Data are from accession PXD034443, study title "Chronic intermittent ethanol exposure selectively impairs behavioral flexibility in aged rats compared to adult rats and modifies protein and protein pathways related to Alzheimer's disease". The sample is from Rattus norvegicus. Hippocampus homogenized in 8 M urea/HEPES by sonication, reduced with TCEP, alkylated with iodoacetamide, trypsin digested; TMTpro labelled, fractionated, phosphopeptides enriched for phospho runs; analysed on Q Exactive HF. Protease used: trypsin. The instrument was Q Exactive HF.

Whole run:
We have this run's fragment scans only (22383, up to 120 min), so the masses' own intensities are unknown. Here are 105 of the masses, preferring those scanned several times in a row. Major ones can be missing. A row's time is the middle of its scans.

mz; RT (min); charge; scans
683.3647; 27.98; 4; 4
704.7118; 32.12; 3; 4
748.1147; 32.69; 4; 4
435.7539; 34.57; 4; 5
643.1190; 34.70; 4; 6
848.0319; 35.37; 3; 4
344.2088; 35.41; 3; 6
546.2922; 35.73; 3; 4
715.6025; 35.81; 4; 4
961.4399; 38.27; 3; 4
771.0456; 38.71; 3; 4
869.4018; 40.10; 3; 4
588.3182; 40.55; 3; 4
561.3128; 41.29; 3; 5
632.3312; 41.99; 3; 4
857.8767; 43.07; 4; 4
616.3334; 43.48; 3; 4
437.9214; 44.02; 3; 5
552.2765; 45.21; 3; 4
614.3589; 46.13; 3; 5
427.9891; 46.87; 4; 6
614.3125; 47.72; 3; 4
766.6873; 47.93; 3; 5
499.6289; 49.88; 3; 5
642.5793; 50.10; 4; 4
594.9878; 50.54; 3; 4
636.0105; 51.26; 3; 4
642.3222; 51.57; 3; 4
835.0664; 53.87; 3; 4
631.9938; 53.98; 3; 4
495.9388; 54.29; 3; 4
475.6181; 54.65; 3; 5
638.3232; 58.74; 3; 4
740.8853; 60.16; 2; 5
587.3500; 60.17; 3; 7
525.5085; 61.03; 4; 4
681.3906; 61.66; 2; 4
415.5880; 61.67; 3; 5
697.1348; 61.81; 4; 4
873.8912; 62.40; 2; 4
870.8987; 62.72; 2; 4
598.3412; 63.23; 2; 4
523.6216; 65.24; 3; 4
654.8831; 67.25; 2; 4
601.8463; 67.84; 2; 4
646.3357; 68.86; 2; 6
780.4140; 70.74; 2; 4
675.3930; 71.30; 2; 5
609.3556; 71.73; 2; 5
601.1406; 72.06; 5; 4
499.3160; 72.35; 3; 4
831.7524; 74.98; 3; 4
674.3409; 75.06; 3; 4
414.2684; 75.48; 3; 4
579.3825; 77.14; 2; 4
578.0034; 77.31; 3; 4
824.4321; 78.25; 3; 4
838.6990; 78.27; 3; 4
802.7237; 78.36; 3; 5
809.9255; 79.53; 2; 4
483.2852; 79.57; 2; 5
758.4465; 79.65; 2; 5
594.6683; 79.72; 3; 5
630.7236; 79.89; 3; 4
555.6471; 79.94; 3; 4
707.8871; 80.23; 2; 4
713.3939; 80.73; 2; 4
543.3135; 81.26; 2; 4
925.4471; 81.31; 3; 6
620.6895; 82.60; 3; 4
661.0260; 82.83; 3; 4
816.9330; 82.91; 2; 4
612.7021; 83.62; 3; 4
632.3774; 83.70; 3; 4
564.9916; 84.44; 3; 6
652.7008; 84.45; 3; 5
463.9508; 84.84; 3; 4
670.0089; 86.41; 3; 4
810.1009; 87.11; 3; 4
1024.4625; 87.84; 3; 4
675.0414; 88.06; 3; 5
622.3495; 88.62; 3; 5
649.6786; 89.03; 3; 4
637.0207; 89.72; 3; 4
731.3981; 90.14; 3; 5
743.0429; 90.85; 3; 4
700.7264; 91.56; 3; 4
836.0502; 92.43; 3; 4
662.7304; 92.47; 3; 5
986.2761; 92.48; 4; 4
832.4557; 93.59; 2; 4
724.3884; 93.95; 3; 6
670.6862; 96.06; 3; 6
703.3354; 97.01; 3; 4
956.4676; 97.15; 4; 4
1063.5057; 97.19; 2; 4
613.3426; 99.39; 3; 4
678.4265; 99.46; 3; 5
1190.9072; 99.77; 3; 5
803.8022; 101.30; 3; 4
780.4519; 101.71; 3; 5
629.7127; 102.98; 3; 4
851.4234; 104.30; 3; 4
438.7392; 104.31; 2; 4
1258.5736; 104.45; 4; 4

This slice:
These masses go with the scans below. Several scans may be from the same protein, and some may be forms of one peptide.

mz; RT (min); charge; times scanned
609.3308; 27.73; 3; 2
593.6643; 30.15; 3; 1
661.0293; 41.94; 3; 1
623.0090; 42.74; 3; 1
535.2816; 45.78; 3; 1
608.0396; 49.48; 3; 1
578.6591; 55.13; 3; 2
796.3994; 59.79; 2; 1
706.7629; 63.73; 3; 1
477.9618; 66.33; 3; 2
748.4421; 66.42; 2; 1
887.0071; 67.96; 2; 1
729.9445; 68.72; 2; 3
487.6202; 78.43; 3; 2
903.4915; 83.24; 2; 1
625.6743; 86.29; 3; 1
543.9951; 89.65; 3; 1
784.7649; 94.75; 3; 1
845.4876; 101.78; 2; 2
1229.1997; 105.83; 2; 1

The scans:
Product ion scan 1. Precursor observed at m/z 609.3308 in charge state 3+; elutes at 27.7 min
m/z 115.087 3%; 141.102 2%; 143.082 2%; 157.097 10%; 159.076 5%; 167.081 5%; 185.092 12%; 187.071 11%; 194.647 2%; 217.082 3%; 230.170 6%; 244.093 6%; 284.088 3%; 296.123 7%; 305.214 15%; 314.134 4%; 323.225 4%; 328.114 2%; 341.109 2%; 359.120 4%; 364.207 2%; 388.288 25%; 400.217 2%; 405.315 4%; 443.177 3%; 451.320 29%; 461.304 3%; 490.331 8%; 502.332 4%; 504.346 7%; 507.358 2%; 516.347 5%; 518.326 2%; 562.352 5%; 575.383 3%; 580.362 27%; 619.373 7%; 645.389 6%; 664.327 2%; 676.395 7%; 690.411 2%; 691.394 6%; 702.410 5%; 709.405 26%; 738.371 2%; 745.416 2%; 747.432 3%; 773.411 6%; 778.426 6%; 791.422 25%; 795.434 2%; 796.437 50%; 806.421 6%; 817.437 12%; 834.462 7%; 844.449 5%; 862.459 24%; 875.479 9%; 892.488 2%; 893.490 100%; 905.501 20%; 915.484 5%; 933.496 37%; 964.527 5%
Top hit: K[TMTpro]GEGDAAPSEEK[TMTpro] 70%; alternatively [TMTpro]-KGEGDAAPSEEK[TMTpro] 25%
Same sequence; the site is what is uncertain.
Protein: Neuromodulin (Gap43, P07936)
Fragment annotation (top candidate):
AA-CO internal: 115.087
AA internal: 143.082
PS-CO internal: 157.097
GE-CO internal: 159.076
PS-H2O internal: 167.081
PS internal: 185.092
GE internal: 187.071
SE internal: 217.082
GEG internal: 244.093
PSE-H2O internal: 296.123
intact tag: 305.214
PSE internal: 314.134
GEGD internal: 359.120
a1: 405.315
PSEE internal: 443.177
y1: 451.320
b2: 490.331
y2-H2O: 562.352
y2: 580.362
b3: 619.373
b4: 676.395
y3-H2O: 691.394
y3: 709.405
b5-H2O: 773.411
y4-H2O: 778.426
b5: 791.422
y4: 796.437
a6: 834.462
b6-H2O: 844.449
b6: 862.459
y5-H2O: 875.479
y5: 893.490
a7: 905.501
b7-H2O: 915.484
b7: 933.496
y6: 964.527

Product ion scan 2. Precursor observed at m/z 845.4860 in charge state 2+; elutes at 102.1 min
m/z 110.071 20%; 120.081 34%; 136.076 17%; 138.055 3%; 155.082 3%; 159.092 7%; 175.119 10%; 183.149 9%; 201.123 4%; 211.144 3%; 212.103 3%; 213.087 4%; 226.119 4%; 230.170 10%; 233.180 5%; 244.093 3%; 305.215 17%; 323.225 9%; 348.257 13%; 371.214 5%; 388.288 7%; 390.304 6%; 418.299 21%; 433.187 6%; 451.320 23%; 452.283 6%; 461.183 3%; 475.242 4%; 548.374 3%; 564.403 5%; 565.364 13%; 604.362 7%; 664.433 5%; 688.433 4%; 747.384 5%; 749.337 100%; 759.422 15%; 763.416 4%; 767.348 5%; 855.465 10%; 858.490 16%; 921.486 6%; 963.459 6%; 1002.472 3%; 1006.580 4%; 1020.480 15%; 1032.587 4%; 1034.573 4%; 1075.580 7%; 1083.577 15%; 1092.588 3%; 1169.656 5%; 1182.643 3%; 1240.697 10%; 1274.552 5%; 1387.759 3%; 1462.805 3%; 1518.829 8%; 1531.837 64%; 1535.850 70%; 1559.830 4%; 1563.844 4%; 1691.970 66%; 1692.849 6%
Top hit: unassigned

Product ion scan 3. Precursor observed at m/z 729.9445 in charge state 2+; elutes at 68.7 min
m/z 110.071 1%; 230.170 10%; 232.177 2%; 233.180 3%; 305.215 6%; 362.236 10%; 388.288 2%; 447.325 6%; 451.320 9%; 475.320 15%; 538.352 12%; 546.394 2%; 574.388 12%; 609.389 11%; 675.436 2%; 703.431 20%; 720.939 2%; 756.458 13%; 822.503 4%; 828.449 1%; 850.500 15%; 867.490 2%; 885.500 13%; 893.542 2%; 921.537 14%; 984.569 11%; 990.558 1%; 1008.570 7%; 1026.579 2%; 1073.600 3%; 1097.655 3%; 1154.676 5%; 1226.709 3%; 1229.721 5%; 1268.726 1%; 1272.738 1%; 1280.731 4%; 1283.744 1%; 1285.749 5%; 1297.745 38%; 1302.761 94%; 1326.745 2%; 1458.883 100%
Top hit: [TMTpro]-GIVEFASK[TMTpro] 99%
Protein: Splicing factor proline and glutamine rich (Sfpq, A0ABZ3NND6)
Fragment annotation:
intact tag: 305.215
b1: 362.236
a2: 447.325
y1: 451.320
b2: 475.320
y2: 538.352
a3: 546.394
b3: 574.388
y3: 609.389
a4: 675.436
b4: 703.431
p-H2O++: 720.939
y4: 756.458
a5: 822.503
b5: 850.500
y5-H2O: 867.490
y5: 885.500
a6: 893.542
b6: 921.537
y6: 984.569
b7-H2O: 990.558
b7: 1008.570
y7: 1097.655
p: 1458.883

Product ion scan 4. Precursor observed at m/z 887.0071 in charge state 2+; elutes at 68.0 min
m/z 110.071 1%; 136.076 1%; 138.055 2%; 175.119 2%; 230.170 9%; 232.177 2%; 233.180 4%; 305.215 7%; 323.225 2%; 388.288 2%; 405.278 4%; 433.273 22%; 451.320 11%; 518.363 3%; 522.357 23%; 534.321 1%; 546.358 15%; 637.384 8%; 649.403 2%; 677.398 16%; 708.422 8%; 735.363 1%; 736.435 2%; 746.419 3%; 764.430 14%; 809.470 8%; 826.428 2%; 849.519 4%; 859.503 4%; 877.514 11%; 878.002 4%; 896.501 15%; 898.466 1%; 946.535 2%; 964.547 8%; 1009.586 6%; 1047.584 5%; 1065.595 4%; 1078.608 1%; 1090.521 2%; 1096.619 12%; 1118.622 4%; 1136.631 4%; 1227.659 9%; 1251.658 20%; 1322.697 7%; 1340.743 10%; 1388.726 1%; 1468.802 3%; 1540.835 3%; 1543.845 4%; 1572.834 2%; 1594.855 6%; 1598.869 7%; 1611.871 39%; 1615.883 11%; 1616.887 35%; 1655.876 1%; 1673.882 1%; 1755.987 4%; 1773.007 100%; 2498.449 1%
Top hit: [TMTpro]-QLMSLSTADAK[TMTpro] 99%
Protein: Phytanoyl-CoA hydroxylase-interacting protein (Phyhip, Q568Z9)
Fragment annotation:
intact tag: 305.215
a1: 405.278
b1: 433.273
y1: 451.320
a2: 518.363
y2: 522.357
b2: 546.358
y3: 637.384
a3: 649.403
b3: 677.398
y4: 708.422
a4: 736.435
b4-H2O: 746.419
b4: 764.430
y5: 809.470
a5: 849.519
b5-H2O: 859.503
b5: 877.514
p-H2O++: 878.002
y6: 896.501
b6-H2O: 946.535
b6: 964.547
y7: 1009.586
b7-H2O: 1047.584
b7: 1065.595
y8-H2O: 1078.608
y8: 1096.619
b8-H2O: 1118.622
b8: 1136.631
y9: 1227.659
b9: 1251.658
b10: 1322.697
y10: 1340.743
p: 1773.007

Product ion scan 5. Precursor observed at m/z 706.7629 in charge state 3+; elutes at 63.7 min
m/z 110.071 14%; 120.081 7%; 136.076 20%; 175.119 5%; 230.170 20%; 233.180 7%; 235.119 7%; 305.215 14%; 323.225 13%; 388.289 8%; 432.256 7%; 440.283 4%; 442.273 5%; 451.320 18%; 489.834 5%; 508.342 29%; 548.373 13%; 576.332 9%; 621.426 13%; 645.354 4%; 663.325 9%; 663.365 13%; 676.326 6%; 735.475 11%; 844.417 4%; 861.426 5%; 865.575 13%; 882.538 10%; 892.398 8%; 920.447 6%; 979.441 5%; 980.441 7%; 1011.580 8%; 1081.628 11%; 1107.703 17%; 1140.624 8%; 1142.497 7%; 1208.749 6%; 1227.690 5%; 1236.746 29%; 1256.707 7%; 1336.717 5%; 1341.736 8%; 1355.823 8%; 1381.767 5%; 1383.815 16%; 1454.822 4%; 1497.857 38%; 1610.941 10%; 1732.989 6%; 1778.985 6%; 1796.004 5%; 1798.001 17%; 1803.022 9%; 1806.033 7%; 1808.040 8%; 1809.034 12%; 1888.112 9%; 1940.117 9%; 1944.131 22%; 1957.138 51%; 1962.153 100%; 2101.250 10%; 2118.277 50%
Top hit: [TMTpro]-K[TMTpro]QIEEFNLGK[TMTpro] 99%
Protein: Small ribosomal subunit protein uS9m (Mrps9, A6INQ7)
Fragment annotation:
imm(F): 120.081
intact tag: 305.215
y1: 451.320
b3++: 489.834
y2: 508.342
y3: 621.426
y4: 735.475
b2: 865.575
y5: 882.538
y6: 1011.580
b4: 1107.703
y7: 1140.624
a5: 1208.749
b5: 1236.746
a6: 1355.823
y9: 1381.767
b6: 1383.815
b7: 1497.857
b8: 1610.941
p: 2118.277

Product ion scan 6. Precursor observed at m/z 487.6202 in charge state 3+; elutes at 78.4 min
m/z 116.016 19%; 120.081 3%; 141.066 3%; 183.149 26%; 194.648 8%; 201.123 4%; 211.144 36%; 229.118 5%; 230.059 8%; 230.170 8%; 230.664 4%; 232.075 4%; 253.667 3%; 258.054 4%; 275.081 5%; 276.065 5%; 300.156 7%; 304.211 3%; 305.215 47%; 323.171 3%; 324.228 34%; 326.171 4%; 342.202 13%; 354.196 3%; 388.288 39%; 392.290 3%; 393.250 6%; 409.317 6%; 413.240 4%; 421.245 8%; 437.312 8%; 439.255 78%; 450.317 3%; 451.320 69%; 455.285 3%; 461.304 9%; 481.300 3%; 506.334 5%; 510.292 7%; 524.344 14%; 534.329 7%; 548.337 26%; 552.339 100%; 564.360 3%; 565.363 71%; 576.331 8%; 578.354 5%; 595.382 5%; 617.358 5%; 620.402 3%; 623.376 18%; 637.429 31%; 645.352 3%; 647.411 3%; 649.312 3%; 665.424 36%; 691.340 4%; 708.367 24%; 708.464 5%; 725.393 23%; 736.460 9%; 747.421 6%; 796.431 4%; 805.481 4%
Top hit: LPLLDIAC[Carbamidomethyl]NK[TMTpro] 99%
Protein: Phytanoyl-CoA hydroxylase-interacting protein (Phyhip, Q568Z9)
Fragment annotation:
a2: 183.149
LD-CO internal: 201.123
b2: 211.144
LD internal: 229.118
AC[Carbamidomethyl] internal: 232.075
C[Carbamidomethyl]N internal: 275.081
DIA internal: 300.156
intact tag: 305.215
b3: 324.228
LLD internal: 342.202
a4: 409.317
LDIA internal: 413.240
b4: 437.312
PLLD internal: 439.255
y1: 451.320
LLDI internal: 455.285
a5: 524.344
b5-H2O: 534.329
y2-NH3: 548.337
b5: 552.339
y2: 565.363
PLLDIA internal: 623.376
a6: 637.429
b6-H2O: 647.411
b6: 665.424
y3-NH3: 708.367
a7: 708.464
y3: 725.393
b7: 736.460
y4: 796.431

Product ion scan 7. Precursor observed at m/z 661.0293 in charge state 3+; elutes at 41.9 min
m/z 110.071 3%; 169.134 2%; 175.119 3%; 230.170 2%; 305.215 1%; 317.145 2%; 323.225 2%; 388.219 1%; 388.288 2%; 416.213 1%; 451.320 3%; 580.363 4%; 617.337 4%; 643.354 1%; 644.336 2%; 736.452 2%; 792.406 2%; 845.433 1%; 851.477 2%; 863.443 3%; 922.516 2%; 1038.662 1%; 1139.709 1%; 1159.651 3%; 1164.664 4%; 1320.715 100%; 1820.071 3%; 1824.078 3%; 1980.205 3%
Top hit: EK[TMTpro]DDAPVADGVEK[TMTpro] 90%
Protein: Neuromodulin (Gap43, P07936)
Fragment annotation:
intact tag: 305.215
y1: 451.320
y2: 580.363
y10-NH3++: 644.336
y4: 736.452
b4: 792.406
b5-H2O: 845.433
y5: 851.477
b5: 863.443
y6: 922.516

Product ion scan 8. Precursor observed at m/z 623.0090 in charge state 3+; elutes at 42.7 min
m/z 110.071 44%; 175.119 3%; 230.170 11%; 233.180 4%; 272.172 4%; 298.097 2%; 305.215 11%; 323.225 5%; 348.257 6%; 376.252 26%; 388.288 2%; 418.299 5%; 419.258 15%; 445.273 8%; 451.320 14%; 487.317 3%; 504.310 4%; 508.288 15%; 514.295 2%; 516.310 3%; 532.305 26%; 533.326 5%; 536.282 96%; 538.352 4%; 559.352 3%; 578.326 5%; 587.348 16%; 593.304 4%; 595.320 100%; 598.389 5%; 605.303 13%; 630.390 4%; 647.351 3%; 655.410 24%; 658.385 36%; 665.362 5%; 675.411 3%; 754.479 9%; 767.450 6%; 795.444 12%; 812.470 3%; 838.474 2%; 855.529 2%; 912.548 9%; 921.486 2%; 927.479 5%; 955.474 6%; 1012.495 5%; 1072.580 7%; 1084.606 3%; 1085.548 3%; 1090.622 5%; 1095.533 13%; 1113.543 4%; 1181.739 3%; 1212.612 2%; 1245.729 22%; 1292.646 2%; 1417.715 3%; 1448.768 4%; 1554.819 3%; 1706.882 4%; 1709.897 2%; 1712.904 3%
Top hit: [TMTpro]-NPAAHC[Carbamidomethyl]GTVGFK[TMTpro] 99%
Protein: Glutamyl-tRNA(Gln) amidotransferase subunit A, mitochondrial (Qrsl1, Q5FWT5)
Fragment annotation:
imm(H): 110.071
intact tag: 305.215
b1: 419.258
y1: 451.320
b2: 516.310
a3: 559.352
b3: 587.348
y2: 598.389
a4: 630.390
y3: 655.410
b4: 658.385
y4: 754.479
a5: 767.450
b5: 795.444
y5: 855.529
y6: 912.548
a6: 927.479
b6: 955.474
b7: 1012.495
y7: 1072.580
a8: 1085.548
b8-H2O: 1095.533
b8: 1113.543
b9: 1212.612
y11: 1448.768

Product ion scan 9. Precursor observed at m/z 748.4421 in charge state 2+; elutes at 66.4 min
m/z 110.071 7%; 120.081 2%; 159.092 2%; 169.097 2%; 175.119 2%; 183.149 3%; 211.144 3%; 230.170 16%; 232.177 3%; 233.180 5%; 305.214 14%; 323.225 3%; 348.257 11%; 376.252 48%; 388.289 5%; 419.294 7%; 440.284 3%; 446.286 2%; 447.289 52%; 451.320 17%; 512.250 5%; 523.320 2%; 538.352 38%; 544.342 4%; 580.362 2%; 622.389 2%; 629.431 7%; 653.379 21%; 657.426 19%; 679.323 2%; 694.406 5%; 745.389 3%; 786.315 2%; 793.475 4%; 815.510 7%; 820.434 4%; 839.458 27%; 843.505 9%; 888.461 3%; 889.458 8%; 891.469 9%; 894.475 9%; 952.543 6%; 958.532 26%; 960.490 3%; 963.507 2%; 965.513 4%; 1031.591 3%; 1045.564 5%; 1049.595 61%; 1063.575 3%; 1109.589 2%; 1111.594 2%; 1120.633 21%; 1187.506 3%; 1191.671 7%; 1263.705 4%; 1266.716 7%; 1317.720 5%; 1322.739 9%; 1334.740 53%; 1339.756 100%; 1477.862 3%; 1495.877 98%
Top hit: [TMTpro]-AAPLWDSK[TMTpro] 99%
Protein: 5'-AMP-activated protein kinase subunit gamma-1 (Prkag1, P80385)
Fragment annotation:
imm(W): 159.092
AP internal: 169.097
PL-CO internal: 183.149
PL internal: 211.144
intact tag: 305.214
a1: 348.257
b1: 376.252
a2: 419.294
b2: 447.289
y1: 451.320
PLWD internal: 512.250
y2: 538.352
b3: 544.342
a4: 629.431
y3: 653.379
b4: 657.426
a5: 815.510
y4: 839.458
b5: 843.505
y5: 952.543
b6: 958.532
y6-H2O: 1031.591
b7: 1045.564
y6: 1049.595
y7: 1120.633
p: 1495.877

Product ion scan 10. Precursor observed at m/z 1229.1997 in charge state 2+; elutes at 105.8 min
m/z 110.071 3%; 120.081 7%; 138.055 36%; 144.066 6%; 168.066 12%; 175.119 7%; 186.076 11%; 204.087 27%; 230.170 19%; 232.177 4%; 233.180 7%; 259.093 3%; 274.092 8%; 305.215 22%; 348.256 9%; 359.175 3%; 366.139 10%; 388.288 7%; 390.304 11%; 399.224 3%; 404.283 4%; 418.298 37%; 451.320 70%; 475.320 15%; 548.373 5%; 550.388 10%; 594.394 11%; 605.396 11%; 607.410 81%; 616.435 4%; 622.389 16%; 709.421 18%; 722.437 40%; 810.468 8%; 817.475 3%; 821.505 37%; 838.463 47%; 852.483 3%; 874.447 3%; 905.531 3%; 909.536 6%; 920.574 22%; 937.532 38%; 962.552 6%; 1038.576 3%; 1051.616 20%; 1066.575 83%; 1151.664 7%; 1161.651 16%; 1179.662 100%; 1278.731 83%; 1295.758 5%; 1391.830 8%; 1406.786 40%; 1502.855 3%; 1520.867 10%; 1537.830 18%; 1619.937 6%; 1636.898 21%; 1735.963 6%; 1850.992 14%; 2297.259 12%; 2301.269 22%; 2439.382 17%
Top hit: [TMTpro]-LGFSEVELVQMVVDGVK[TMTpro] 99%
Protein: Creatine kinase B-type (Ckb, P07335)
Fragment annotation:
imm(F): 120.081
intact tag: 305.215
VQM internal: 359.175
a1: 390.304
b1: 418.298
y1: 451.320
b2: 475.320
y2: 550.388
a3: 594.394
y3: 607.410
b3: 622.389
b4: 709.421
y4: 722.437
y12++: 810.468
y5: 821.505
b5: 838.463
a6: 909.536
y6: 920.574
b6: 937.532
a7: 1038.576
y7: 1051.616
b7: 1066.575
a8: 1151.664
b8-H2O: 1161.651
b8: 1179.662
b9: 1278.731
y10: 1391.830
b10: 1406.786
y11-H2O: 1502.855
y11: 1520.867
b11: 1537.830
y12: 1619.937
b12: 1636.898
b13: 1735.963
b14: 1850.992

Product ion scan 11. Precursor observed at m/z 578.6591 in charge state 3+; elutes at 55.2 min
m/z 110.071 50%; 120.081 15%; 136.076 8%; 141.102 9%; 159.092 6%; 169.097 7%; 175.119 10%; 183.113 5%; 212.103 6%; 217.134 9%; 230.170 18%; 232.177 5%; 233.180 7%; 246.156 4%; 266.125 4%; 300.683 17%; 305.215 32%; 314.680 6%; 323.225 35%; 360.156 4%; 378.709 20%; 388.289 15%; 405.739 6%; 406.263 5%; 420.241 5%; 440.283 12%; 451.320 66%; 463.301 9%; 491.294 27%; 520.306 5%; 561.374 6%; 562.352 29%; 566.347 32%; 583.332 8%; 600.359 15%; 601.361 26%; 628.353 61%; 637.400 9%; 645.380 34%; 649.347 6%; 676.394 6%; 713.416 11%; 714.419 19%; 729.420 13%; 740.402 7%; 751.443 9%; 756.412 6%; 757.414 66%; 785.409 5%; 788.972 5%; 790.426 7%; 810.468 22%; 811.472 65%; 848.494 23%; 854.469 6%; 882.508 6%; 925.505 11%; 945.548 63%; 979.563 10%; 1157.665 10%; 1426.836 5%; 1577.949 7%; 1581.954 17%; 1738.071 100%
Top hit: [TMTpro]-WHQPAPFDK[TMTpro] 99%
Protein: Reelin (Reln, P58751)
Fragment annotation:
imm(H): 110.071
imm(F): 120.081
imm(W): 159.092
intact tag: 305.215
b2++: 314.680
PFD internal: 360.156
b3++: 378.709
y4++: 405.739
y1: 451.320
a1: 463.301
b1: 491.294
y2: 566.347
a2: 600.359
b2: 628.353
y3: 713.416
b3: 756.412
y4: 810.468

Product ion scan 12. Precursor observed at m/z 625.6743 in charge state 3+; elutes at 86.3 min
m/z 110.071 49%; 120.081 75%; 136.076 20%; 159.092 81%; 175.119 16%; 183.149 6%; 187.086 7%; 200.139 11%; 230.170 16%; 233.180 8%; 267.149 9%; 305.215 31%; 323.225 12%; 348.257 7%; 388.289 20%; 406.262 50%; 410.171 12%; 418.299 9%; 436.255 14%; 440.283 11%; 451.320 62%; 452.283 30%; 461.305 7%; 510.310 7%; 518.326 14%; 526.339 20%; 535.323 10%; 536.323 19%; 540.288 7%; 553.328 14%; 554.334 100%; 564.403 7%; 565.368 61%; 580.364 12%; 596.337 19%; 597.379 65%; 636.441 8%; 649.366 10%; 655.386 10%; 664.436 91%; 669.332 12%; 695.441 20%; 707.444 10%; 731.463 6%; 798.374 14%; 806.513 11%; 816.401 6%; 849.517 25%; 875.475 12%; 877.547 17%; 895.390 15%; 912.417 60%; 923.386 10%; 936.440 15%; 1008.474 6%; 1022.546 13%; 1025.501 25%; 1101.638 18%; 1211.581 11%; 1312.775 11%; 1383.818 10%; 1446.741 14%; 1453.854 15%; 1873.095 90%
Top hit: [TMTpro]-FLVWINEEDHLR 99%
Protein: Creatine kinase B-type (Ckb, P07335)
Fragment annotation:
imm(H): 110.071
imm(F): 120.081
imm(W): 159.092
y1: 175.119
intact tag: 305.215
b1: 452.283
y4: 540.288
b2: 565.368
a3: 636.441
b3: 664.436
y5: 669.332
y6: 798.374
y7-NH3: 895.390
y7: 912.417
y8-NH3: 1008.474
y8: 1025.501
y9: 1211.581

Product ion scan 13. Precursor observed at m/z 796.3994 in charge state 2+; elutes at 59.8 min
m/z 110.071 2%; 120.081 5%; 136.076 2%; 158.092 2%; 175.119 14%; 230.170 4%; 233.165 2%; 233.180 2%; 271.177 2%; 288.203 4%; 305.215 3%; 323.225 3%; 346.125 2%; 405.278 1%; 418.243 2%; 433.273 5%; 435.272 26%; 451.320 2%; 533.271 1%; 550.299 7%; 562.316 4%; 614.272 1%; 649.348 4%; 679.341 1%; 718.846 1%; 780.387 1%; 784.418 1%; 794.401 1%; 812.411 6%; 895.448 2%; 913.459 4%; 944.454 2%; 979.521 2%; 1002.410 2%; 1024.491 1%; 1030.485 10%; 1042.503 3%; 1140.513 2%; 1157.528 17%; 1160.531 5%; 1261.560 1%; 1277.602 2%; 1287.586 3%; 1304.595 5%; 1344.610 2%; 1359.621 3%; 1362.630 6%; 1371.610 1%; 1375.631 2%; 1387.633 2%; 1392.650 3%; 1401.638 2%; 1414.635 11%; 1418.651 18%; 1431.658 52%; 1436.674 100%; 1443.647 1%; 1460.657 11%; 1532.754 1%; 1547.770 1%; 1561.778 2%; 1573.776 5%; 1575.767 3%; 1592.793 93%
Top hit: [TMTpro]-QESYTEDFIR 99%
Protein: Small ribosomal subunit protein uS9m (Mrps9, A6INQ7)
Fragment annotation:
imm(F): 120.081
imm(Y): 136.076
y1-NH3: 158.092
y1: 175.119
y2-NH3: 271.177
y2: 288.203
intact tag: 305.215
TED internal: 346.125
a1: 405.278
y3-NH3: 418.243
b1: 433.273
y3: 435.272
y4-NH3: 533.271
y4: 550.299
b2: 562.316
b3: 649.348
y5: 679.341
y6: 780.387
a4: 784.418
b4-H2O: 794.401
b4: 812.411
b5-H2O: 895.448
b5: 913.459
b6-H2O: 1024.491
y8: 1030.485
b6: 1042.503
b7: 1157.528
b8: 1304.595

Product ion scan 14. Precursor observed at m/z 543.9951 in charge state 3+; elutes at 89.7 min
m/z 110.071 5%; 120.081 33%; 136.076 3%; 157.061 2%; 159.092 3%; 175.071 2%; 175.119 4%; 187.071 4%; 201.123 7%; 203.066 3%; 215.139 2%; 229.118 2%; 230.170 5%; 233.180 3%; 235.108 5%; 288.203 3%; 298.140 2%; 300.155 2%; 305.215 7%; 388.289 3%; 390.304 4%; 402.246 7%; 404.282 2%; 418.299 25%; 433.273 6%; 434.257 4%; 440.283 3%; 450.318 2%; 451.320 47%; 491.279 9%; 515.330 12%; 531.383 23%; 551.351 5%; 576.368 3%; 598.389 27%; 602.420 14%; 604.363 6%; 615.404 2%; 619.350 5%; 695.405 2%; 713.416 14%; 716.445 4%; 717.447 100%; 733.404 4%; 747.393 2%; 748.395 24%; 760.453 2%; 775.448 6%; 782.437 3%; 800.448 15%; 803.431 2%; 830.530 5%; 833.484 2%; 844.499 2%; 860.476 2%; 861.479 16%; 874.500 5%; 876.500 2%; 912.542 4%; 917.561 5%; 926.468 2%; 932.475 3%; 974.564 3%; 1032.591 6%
Top hit: [TMTpro]-LIADISDFK[TMTpro] 99%
Protein: Kynurenine--oxoglutarate transaminase 1 (Kyat1, Q08415)
Fragment annotation:
imm(F): 120.081
SD-CO internal: 175.071
AD internal: 187.071
IS internal: 201.123
SD internal: 203.066
DI internal: 229.118
IAD internal: 300.155
intact tag: 305.215
a1: 390.304
b1: 418.299
y1: 451.320
b2: 531.383
y2: 598.389
b3: 602.420
y3-H2O: 695.405
y3: 713.416
b4: 717.447
y4-H2O: 782.437
y4: 800.448
b5: 830.530
b6: 917.561
b7: 1032.591

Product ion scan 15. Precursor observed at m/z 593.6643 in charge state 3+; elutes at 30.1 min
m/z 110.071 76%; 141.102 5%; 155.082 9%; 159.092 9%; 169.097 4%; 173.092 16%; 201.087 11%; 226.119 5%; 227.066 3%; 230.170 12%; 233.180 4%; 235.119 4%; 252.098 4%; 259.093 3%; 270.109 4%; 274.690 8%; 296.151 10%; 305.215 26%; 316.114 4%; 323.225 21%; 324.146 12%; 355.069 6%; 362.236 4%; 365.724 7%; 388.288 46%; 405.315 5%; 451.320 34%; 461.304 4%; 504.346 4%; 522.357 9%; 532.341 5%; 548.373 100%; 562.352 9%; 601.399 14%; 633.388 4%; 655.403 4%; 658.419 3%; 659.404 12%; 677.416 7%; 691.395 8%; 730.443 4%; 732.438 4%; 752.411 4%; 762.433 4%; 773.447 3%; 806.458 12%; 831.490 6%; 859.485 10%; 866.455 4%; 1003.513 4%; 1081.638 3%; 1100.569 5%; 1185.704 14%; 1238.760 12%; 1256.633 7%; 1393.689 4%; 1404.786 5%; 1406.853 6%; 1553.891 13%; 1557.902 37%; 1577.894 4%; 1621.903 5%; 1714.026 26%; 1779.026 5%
Top hit: AEDGPAK[TMTpro]EEPK[TMTpro] 99%
Protein: Neuromodulin (Gap43, P07936)
Fragment annotation:
a2: 173.092
b2: 201.087
GPA internal: 226.119
DGP internal: 270.109
y2++: 274.690
intact tag: 305.215
b3: 316.114
y1: 451.320
y2: 548.373
PAK[TMTpro] internal: 601.399
AK[TMTpro]E internal: 633.388
y6++: 655.403
GPAK[TMTpro] internal: 658.419
y3-H2O: 659.404
y3: 677.416
K[TMTpro]EE internal: 691.395
PAK[TMTpro]E internal: 730.443
y8++: 732.438
AK[TMTpro]EE internal: 762.433
y4: 806.458
PAK[TMTpro]EE internal: 859.485
y5: 1238.760
y7: 1406.853

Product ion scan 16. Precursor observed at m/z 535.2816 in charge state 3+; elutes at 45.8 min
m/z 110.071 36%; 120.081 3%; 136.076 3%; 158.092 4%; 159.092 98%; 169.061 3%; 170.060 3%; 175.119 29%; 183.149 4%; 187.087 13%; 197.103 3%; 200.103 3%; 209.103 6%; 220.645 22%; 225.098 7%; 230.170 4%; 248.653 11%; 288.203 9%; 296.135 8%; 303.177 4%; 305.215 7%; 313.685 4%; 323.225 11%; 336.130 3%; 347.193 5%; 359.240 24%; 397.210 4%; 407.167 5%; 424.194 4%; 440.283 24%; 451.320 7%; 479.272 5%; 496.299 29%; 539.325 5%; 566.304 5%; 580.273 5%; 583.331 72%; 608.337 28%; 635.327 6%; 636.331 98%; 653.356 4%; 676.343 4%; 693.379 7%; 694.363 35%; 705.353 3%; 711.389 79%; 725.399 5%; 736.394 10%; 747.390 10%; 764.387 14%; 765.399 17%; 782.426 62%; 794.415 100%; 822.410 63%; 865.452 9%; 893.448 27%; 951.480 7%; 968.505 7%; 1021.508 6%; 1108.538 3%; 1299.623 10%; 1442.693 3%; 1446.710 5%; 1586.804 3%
Top hit: [TMTpro]-Q[Ammonia-loss]GYWAQSHALR 70%; alternatively none of these 30%
Protein: TBC1 domain family member 24 (Tbc1d24, A0A0G2K5B0), if the peptide is right
Fragment annotation:
imm(H): 110.071
imm(Y): 136.076
y1-NH3: 158.092
imm(W): 159.092
y1: 175.119
SH-CO internal: 197.103
AQ internal: 200.103
HA internal: 209.103
SH internal: 225.098
y4++: 248.653
y2: 288.203
SHA internal: 296.135
intact tag: 305.215
y6-H2O++: 347.193
y3: 359.240
AQSH internal: 424.194
y4-NH3: 479.272
y4: 496.299
y5-NH3: 566.304
y5: 583.331
a3: 608.337
b3: 636.331
y6-H2O: 693.379
y6-NH3: 694.363
y6: 711.389
y7-NH3: 765.399
y7: 782.426
a4: 794.415
b4: 822.410
a5: 865.452
b5: 893.448
y8-NH3: 951.480
y8: 968.505
b6: 1021.508
b7: 1108.538

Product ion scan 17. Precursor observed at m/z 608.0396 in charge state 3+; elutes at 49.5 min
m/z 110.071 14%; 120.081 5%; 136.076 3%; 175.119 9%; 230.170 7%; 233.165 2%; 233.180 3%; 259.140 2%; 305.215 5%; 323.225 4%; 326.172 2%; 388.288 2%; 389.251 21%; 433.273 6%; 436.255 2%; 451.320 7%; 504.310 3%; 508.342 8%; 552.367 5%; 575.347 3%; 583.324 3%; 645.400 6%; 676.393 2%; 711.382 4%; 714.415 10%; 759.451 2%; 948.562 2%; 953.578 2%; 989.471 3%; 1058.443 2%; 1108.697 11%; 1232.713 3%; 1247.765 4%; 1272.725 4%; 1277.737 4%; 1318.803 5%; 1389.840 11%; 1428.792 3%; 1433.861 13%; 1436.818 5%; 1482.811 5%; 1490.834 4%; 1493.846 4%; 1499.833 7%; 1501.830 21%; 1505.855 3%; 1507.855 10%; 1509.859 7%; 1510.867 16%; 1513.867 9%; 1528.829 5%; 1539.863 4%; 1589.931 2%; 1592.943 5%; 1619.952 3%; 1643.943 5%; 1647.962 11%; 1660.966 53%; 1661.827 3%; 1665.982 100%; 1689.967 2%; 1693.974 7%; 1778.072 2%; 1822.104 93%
Top hit: [TMTpro]-QAATK[TMTpro]PLDLTR 99%
Protein: Reelin (Reln, P58751)
Fragment annotation:
y1: 175.119
y2-NH3: 259.140
intact tag: 305.215
y3: 389.251
b1: 433.273
b2: 504.310
b3: 575.347
b4: 676.393
y6: 714.415
b5: 1108.697
y8: 1247.765
y9: 1318.803
y10: 1389.840
b8: 1433.861
p: 1822.104

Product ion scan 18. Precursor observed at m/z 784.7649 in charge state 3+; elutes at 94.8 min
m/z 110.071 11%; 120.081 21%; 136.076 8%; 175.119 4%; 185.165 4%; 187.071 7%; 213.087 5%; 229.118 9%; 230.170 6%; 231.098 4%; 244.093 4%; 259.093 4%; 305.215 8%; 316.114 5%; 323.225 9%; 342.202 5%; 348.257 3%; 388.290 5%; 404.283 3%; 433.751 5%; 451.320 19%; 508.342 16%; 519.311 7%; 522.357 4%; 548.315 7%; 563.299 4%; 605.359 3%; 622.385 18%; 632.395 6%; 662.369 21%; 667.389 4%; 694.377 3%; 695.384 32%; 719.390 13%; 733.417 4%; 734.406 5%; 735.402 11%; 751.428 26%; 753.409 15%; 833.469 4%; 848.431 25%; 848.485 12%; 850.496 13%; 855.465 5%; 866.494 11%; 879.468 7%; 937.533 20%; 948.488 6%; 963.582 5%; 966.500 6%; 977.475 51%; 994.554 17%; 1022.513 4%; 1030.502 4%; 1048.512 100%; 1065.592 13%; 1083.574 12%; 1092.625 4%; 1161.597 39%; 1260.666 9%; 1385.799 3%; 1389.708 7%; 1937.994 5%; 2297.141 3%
Top hit: [TMTpro]-EEVGEEAIVELVENGK[TMTpro] 99%
Protein: Myosin-9 (Myh9, Q62812)
Fragment annotation:
GE internal: 187.071
EV internal: 229.118
EE-CO internal: 231.098
EN internal: 244.093
EE internal: 259.093
intact tag: 305.215
GEE internal: 316.114
IVE internal: 342.202
y1: 451.320
y2: 508.342
b2: 563.299
y3-NH3: 605.359
y3: 622.385
b3: 662.369
b4: 719.390
y4-H2O: 733.417
y4-NH3: 734.406
y4: 751.428
y5-NH3: 833.469
b5: 848.431
y5: 850.496
y6: 963.582
b6: 977.475
b7-H2O: 1030.502
b7: 1048.512
y7: 1092.625
b8: 1161.597
b9: 1260.666
b10: 1389.708

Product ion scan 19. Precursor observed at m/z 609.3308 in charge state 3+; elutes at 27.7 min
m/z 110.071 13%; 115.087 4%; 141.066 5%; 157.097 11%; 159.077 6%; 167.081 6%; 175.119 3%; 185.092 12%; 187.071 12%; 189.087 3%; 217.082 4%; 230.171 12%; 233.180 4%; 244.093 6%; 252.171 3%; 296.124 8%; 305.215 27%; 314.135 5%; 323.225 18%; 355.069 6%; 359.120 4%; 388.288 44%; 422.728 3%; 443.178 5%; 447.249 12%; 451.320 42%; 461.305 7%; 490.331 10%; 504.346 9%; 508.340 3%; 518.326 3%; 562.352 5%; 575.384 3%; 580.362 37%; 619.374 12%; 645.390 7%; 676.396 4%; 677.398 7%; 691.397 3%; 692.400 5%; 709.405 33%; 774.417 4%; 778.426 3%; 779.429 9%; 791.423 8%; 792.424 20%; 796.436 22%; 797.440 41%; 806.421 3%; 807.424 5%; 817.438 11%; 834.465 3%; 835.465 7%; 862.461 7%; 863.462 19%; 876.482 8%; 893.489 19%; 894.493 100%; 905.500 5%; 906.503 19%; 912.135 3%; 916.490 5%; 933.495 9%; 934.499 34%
Top hit: K[TMTpro]GEGDAAPSEEK[TMTpro] 95%
Protein: Neuromodulin (Gap43, P07936)
Fragment annotation:
GEG internal: 244.093
PSE-H2O internal: 296.124
intact tag: 305.215
PSE internal: 314.135
GEGD internal: 359.120
b6-H2O++: 422.728
PSEE internal: 443.178
y5++: 447.249
y1: 451.320
b2: 490.331
y2-H2O: 562.352
y2: 580.362
b3: 619.374
b4: 676.396
y3-H2O: 691.397
y3: 709.405
y4-H2O: 778.426
b5: 791.423
y4: 796.436
a6: 834.465
b6: 862.461
y5: 893.489
a7: 905.500
b7: 933.495

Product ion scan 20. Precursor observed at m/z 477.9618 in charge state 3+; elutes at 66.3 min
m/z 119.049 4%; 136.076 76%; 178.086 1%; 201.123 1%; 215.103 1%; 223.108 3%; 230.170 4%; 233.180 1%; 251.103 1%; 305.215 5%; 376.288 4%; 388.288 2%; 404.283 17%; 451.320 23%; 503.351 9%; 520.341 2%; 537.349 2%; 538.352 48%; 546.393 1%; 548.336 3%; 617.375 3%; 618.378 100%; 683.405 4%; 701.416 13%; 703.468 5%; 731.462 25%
Top hit: [TMTpro]-VVDIYSK[TMTpro] 99%
Protein: 5'-AMP-activated protein kinase subunit gamma-1 (Prkag1, P80385)
Fragment annotation:
imm(Y): 136.076
VD internal: 215.103
YS-CO internal: 223.108
YS internal: 251.103
intact tag: 305.215
a1: 376.288
b1: 404.283
y1: 451.320
b2: 503.351
y2-H2O: 520.341
y2: 538.352
b3: 618.378
y3-H2O: 683.405
y3: 701.416
a4: 703.468
b4: 731.462

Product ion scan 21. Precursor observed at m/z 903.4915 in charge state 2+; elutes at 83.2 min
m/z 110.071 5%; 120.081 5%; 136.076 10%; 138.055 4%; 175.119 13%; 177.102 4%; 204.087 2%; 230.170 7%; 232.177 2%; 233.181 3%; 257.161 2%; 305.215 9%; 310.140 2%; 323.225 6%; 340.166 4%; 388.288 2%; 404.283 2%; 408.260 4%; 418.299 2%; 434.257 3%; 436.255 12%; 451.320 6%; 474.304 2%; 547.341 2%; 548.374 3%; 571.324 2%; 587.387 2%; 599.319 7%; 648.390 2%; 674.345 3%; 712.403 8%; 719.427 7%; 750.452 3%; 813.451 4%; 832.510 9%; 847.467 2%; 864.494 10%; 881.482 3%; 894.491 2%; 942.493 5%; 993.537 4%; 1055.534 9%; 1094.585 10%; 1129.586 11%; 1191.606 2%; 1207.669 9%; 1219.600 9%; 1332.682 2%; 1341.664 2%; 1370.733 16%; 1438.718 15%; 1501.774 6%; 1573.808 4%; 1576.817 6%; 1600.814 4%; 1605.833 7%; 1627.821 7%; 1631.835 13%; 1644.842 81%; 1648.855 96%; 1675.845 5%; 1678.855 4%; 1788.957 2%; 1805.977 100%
Top hit: [TMTpro]-MYLTENYITVVR 99%
Protein: SLIT and NTRK-like family, member 5 (Slitrk5, M0R9U3)
Fragment annotation:
imm(Y): 136.076
y1: 175.119
y2-NH3: 257.161
intact tag: 305.215
a1: 408.260
b1: 436.255
y4: 474.304
a2: 571.324
y5: 587.387
b2: 599.319
b3: 712.403
y6: 750.452
b4: 813.451
y7-NH3: 847.467
y7: 864.494
p-H2O++: 894.491
b5: 942.493
y8: 993.537
y9: 1094.585
a7: 1191.606
y10: 1207.669
b7: 1219.600
b8: 1332.682
y11: 1370.733
p: 1805.977

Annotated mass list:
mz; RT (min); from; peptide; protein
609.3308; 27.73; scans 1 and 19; K[TMTpro]GEGDAAPSEEK[TMTpro]; Gap43
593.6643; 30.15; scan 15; AEDGPAK[TMTpro]EEPK[TMTpro]; Gap43
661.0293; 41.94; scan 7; EK[TMTpro]DDAPVADGVEK[TMTpro]; Gap43
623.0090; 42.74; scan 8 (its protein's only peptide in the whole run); [TMTpro]-NPAAHC[Carbamidomethyl]GTVGFK[TMTpro]; Qrsl1 (rests on one peptide)
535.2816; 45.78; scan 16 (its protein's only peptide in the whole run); [TMTpro]-Q[Ammonia-loss]GYWAQSHALR (uncertain); Tbc1d24, if the peptide is right (rests on one peptide)
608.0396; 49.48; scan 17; [TMTpro]-QAATK[TMTpro]PLDLTR; Reln
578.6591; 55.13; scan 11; [TMTpro]-WHQPAPFDK[TMTpro]; Reln
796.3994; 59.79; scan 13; [TMTpro]-QESYTEDFIR; Mrps9
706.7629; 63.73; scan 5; [TMTpro]-K[TMTpro]QIEEFNLGK[TMTpro]; Mrps9
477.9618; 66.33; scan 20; [TMTpro]-VVDIYSK[TMTpro]; Prkag1
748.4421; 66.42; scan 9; [TMTpro]-AAPLWDSK[TMTpro]; Prkag1
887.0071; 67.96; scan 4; [TMTpro]-QLMSLSTADAK[TMTpro]; Phyhip
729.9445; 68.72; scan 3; [TMTpro]-GIVEFASK[TMTpro]; Sfpq
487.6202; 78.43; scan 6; LPLLDIAC[Carbamidomethyl]NK[TMTpro]; Phyhip
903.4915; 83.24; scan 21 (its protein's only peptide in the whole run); [TMTpro]-MYLTENYITVVR; Slitrk5 (rests on one peptide)
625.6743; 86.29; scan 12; [TMTpro]-FLVWINEEDHLR; Ckb
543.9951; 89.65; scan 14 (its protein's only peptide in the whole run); [TMTpro]-LIADISDFK[TMTpro]; Kyat1 (rests on one peptide)
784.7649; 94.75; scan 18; [TMTpro]-EEVGEEAIVELVENGK[TMTpro]; Myh9
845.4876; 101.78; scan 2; unknown; -
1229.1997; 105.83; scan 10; [TMTpro]-LGFSEVELVQMVVDGVK[TMTpro]; Ckb

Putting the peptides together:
- Scans 1, 7, 15 and 19: 3 peptides of Neuromodulin (Gap43, P07936). These scans cover residues 68-80, 114-125 and 147-157 of its 226 residues.
- Scans 4 and 6: 2 peptides of Phytanoyl-CoA hydroxylase-interacting protein (Phyhip, Q568Z9). These scans cover residues 254-263 and 306-316 of its 330 residues.
- Scans 5 and 13: 2 peptides of Small ribosomal subunit protein uS9m (Mrps9, A6INQ7). These scans cover residues 66-85 of its 390 residues.
- Scans 9 and 20: 2 peptides of 5'-AMP-activated protein kinase subunit gamma-1 (Prkag1, P80385). These scans cover residues 70-77 and 236-242 of its 330 residues.
- Scans 10 and 12: 2 peptides of Creatine kinase B-type (Ckb, P07335). These scans cover residues 225-236 and 342-358 of its 381 residues.
- Scans 11 and 17: 2 peptides of Reelin (Reln, P58751). These scans cover residues 2460-2468 and 3318-3328 of its 3462 residues.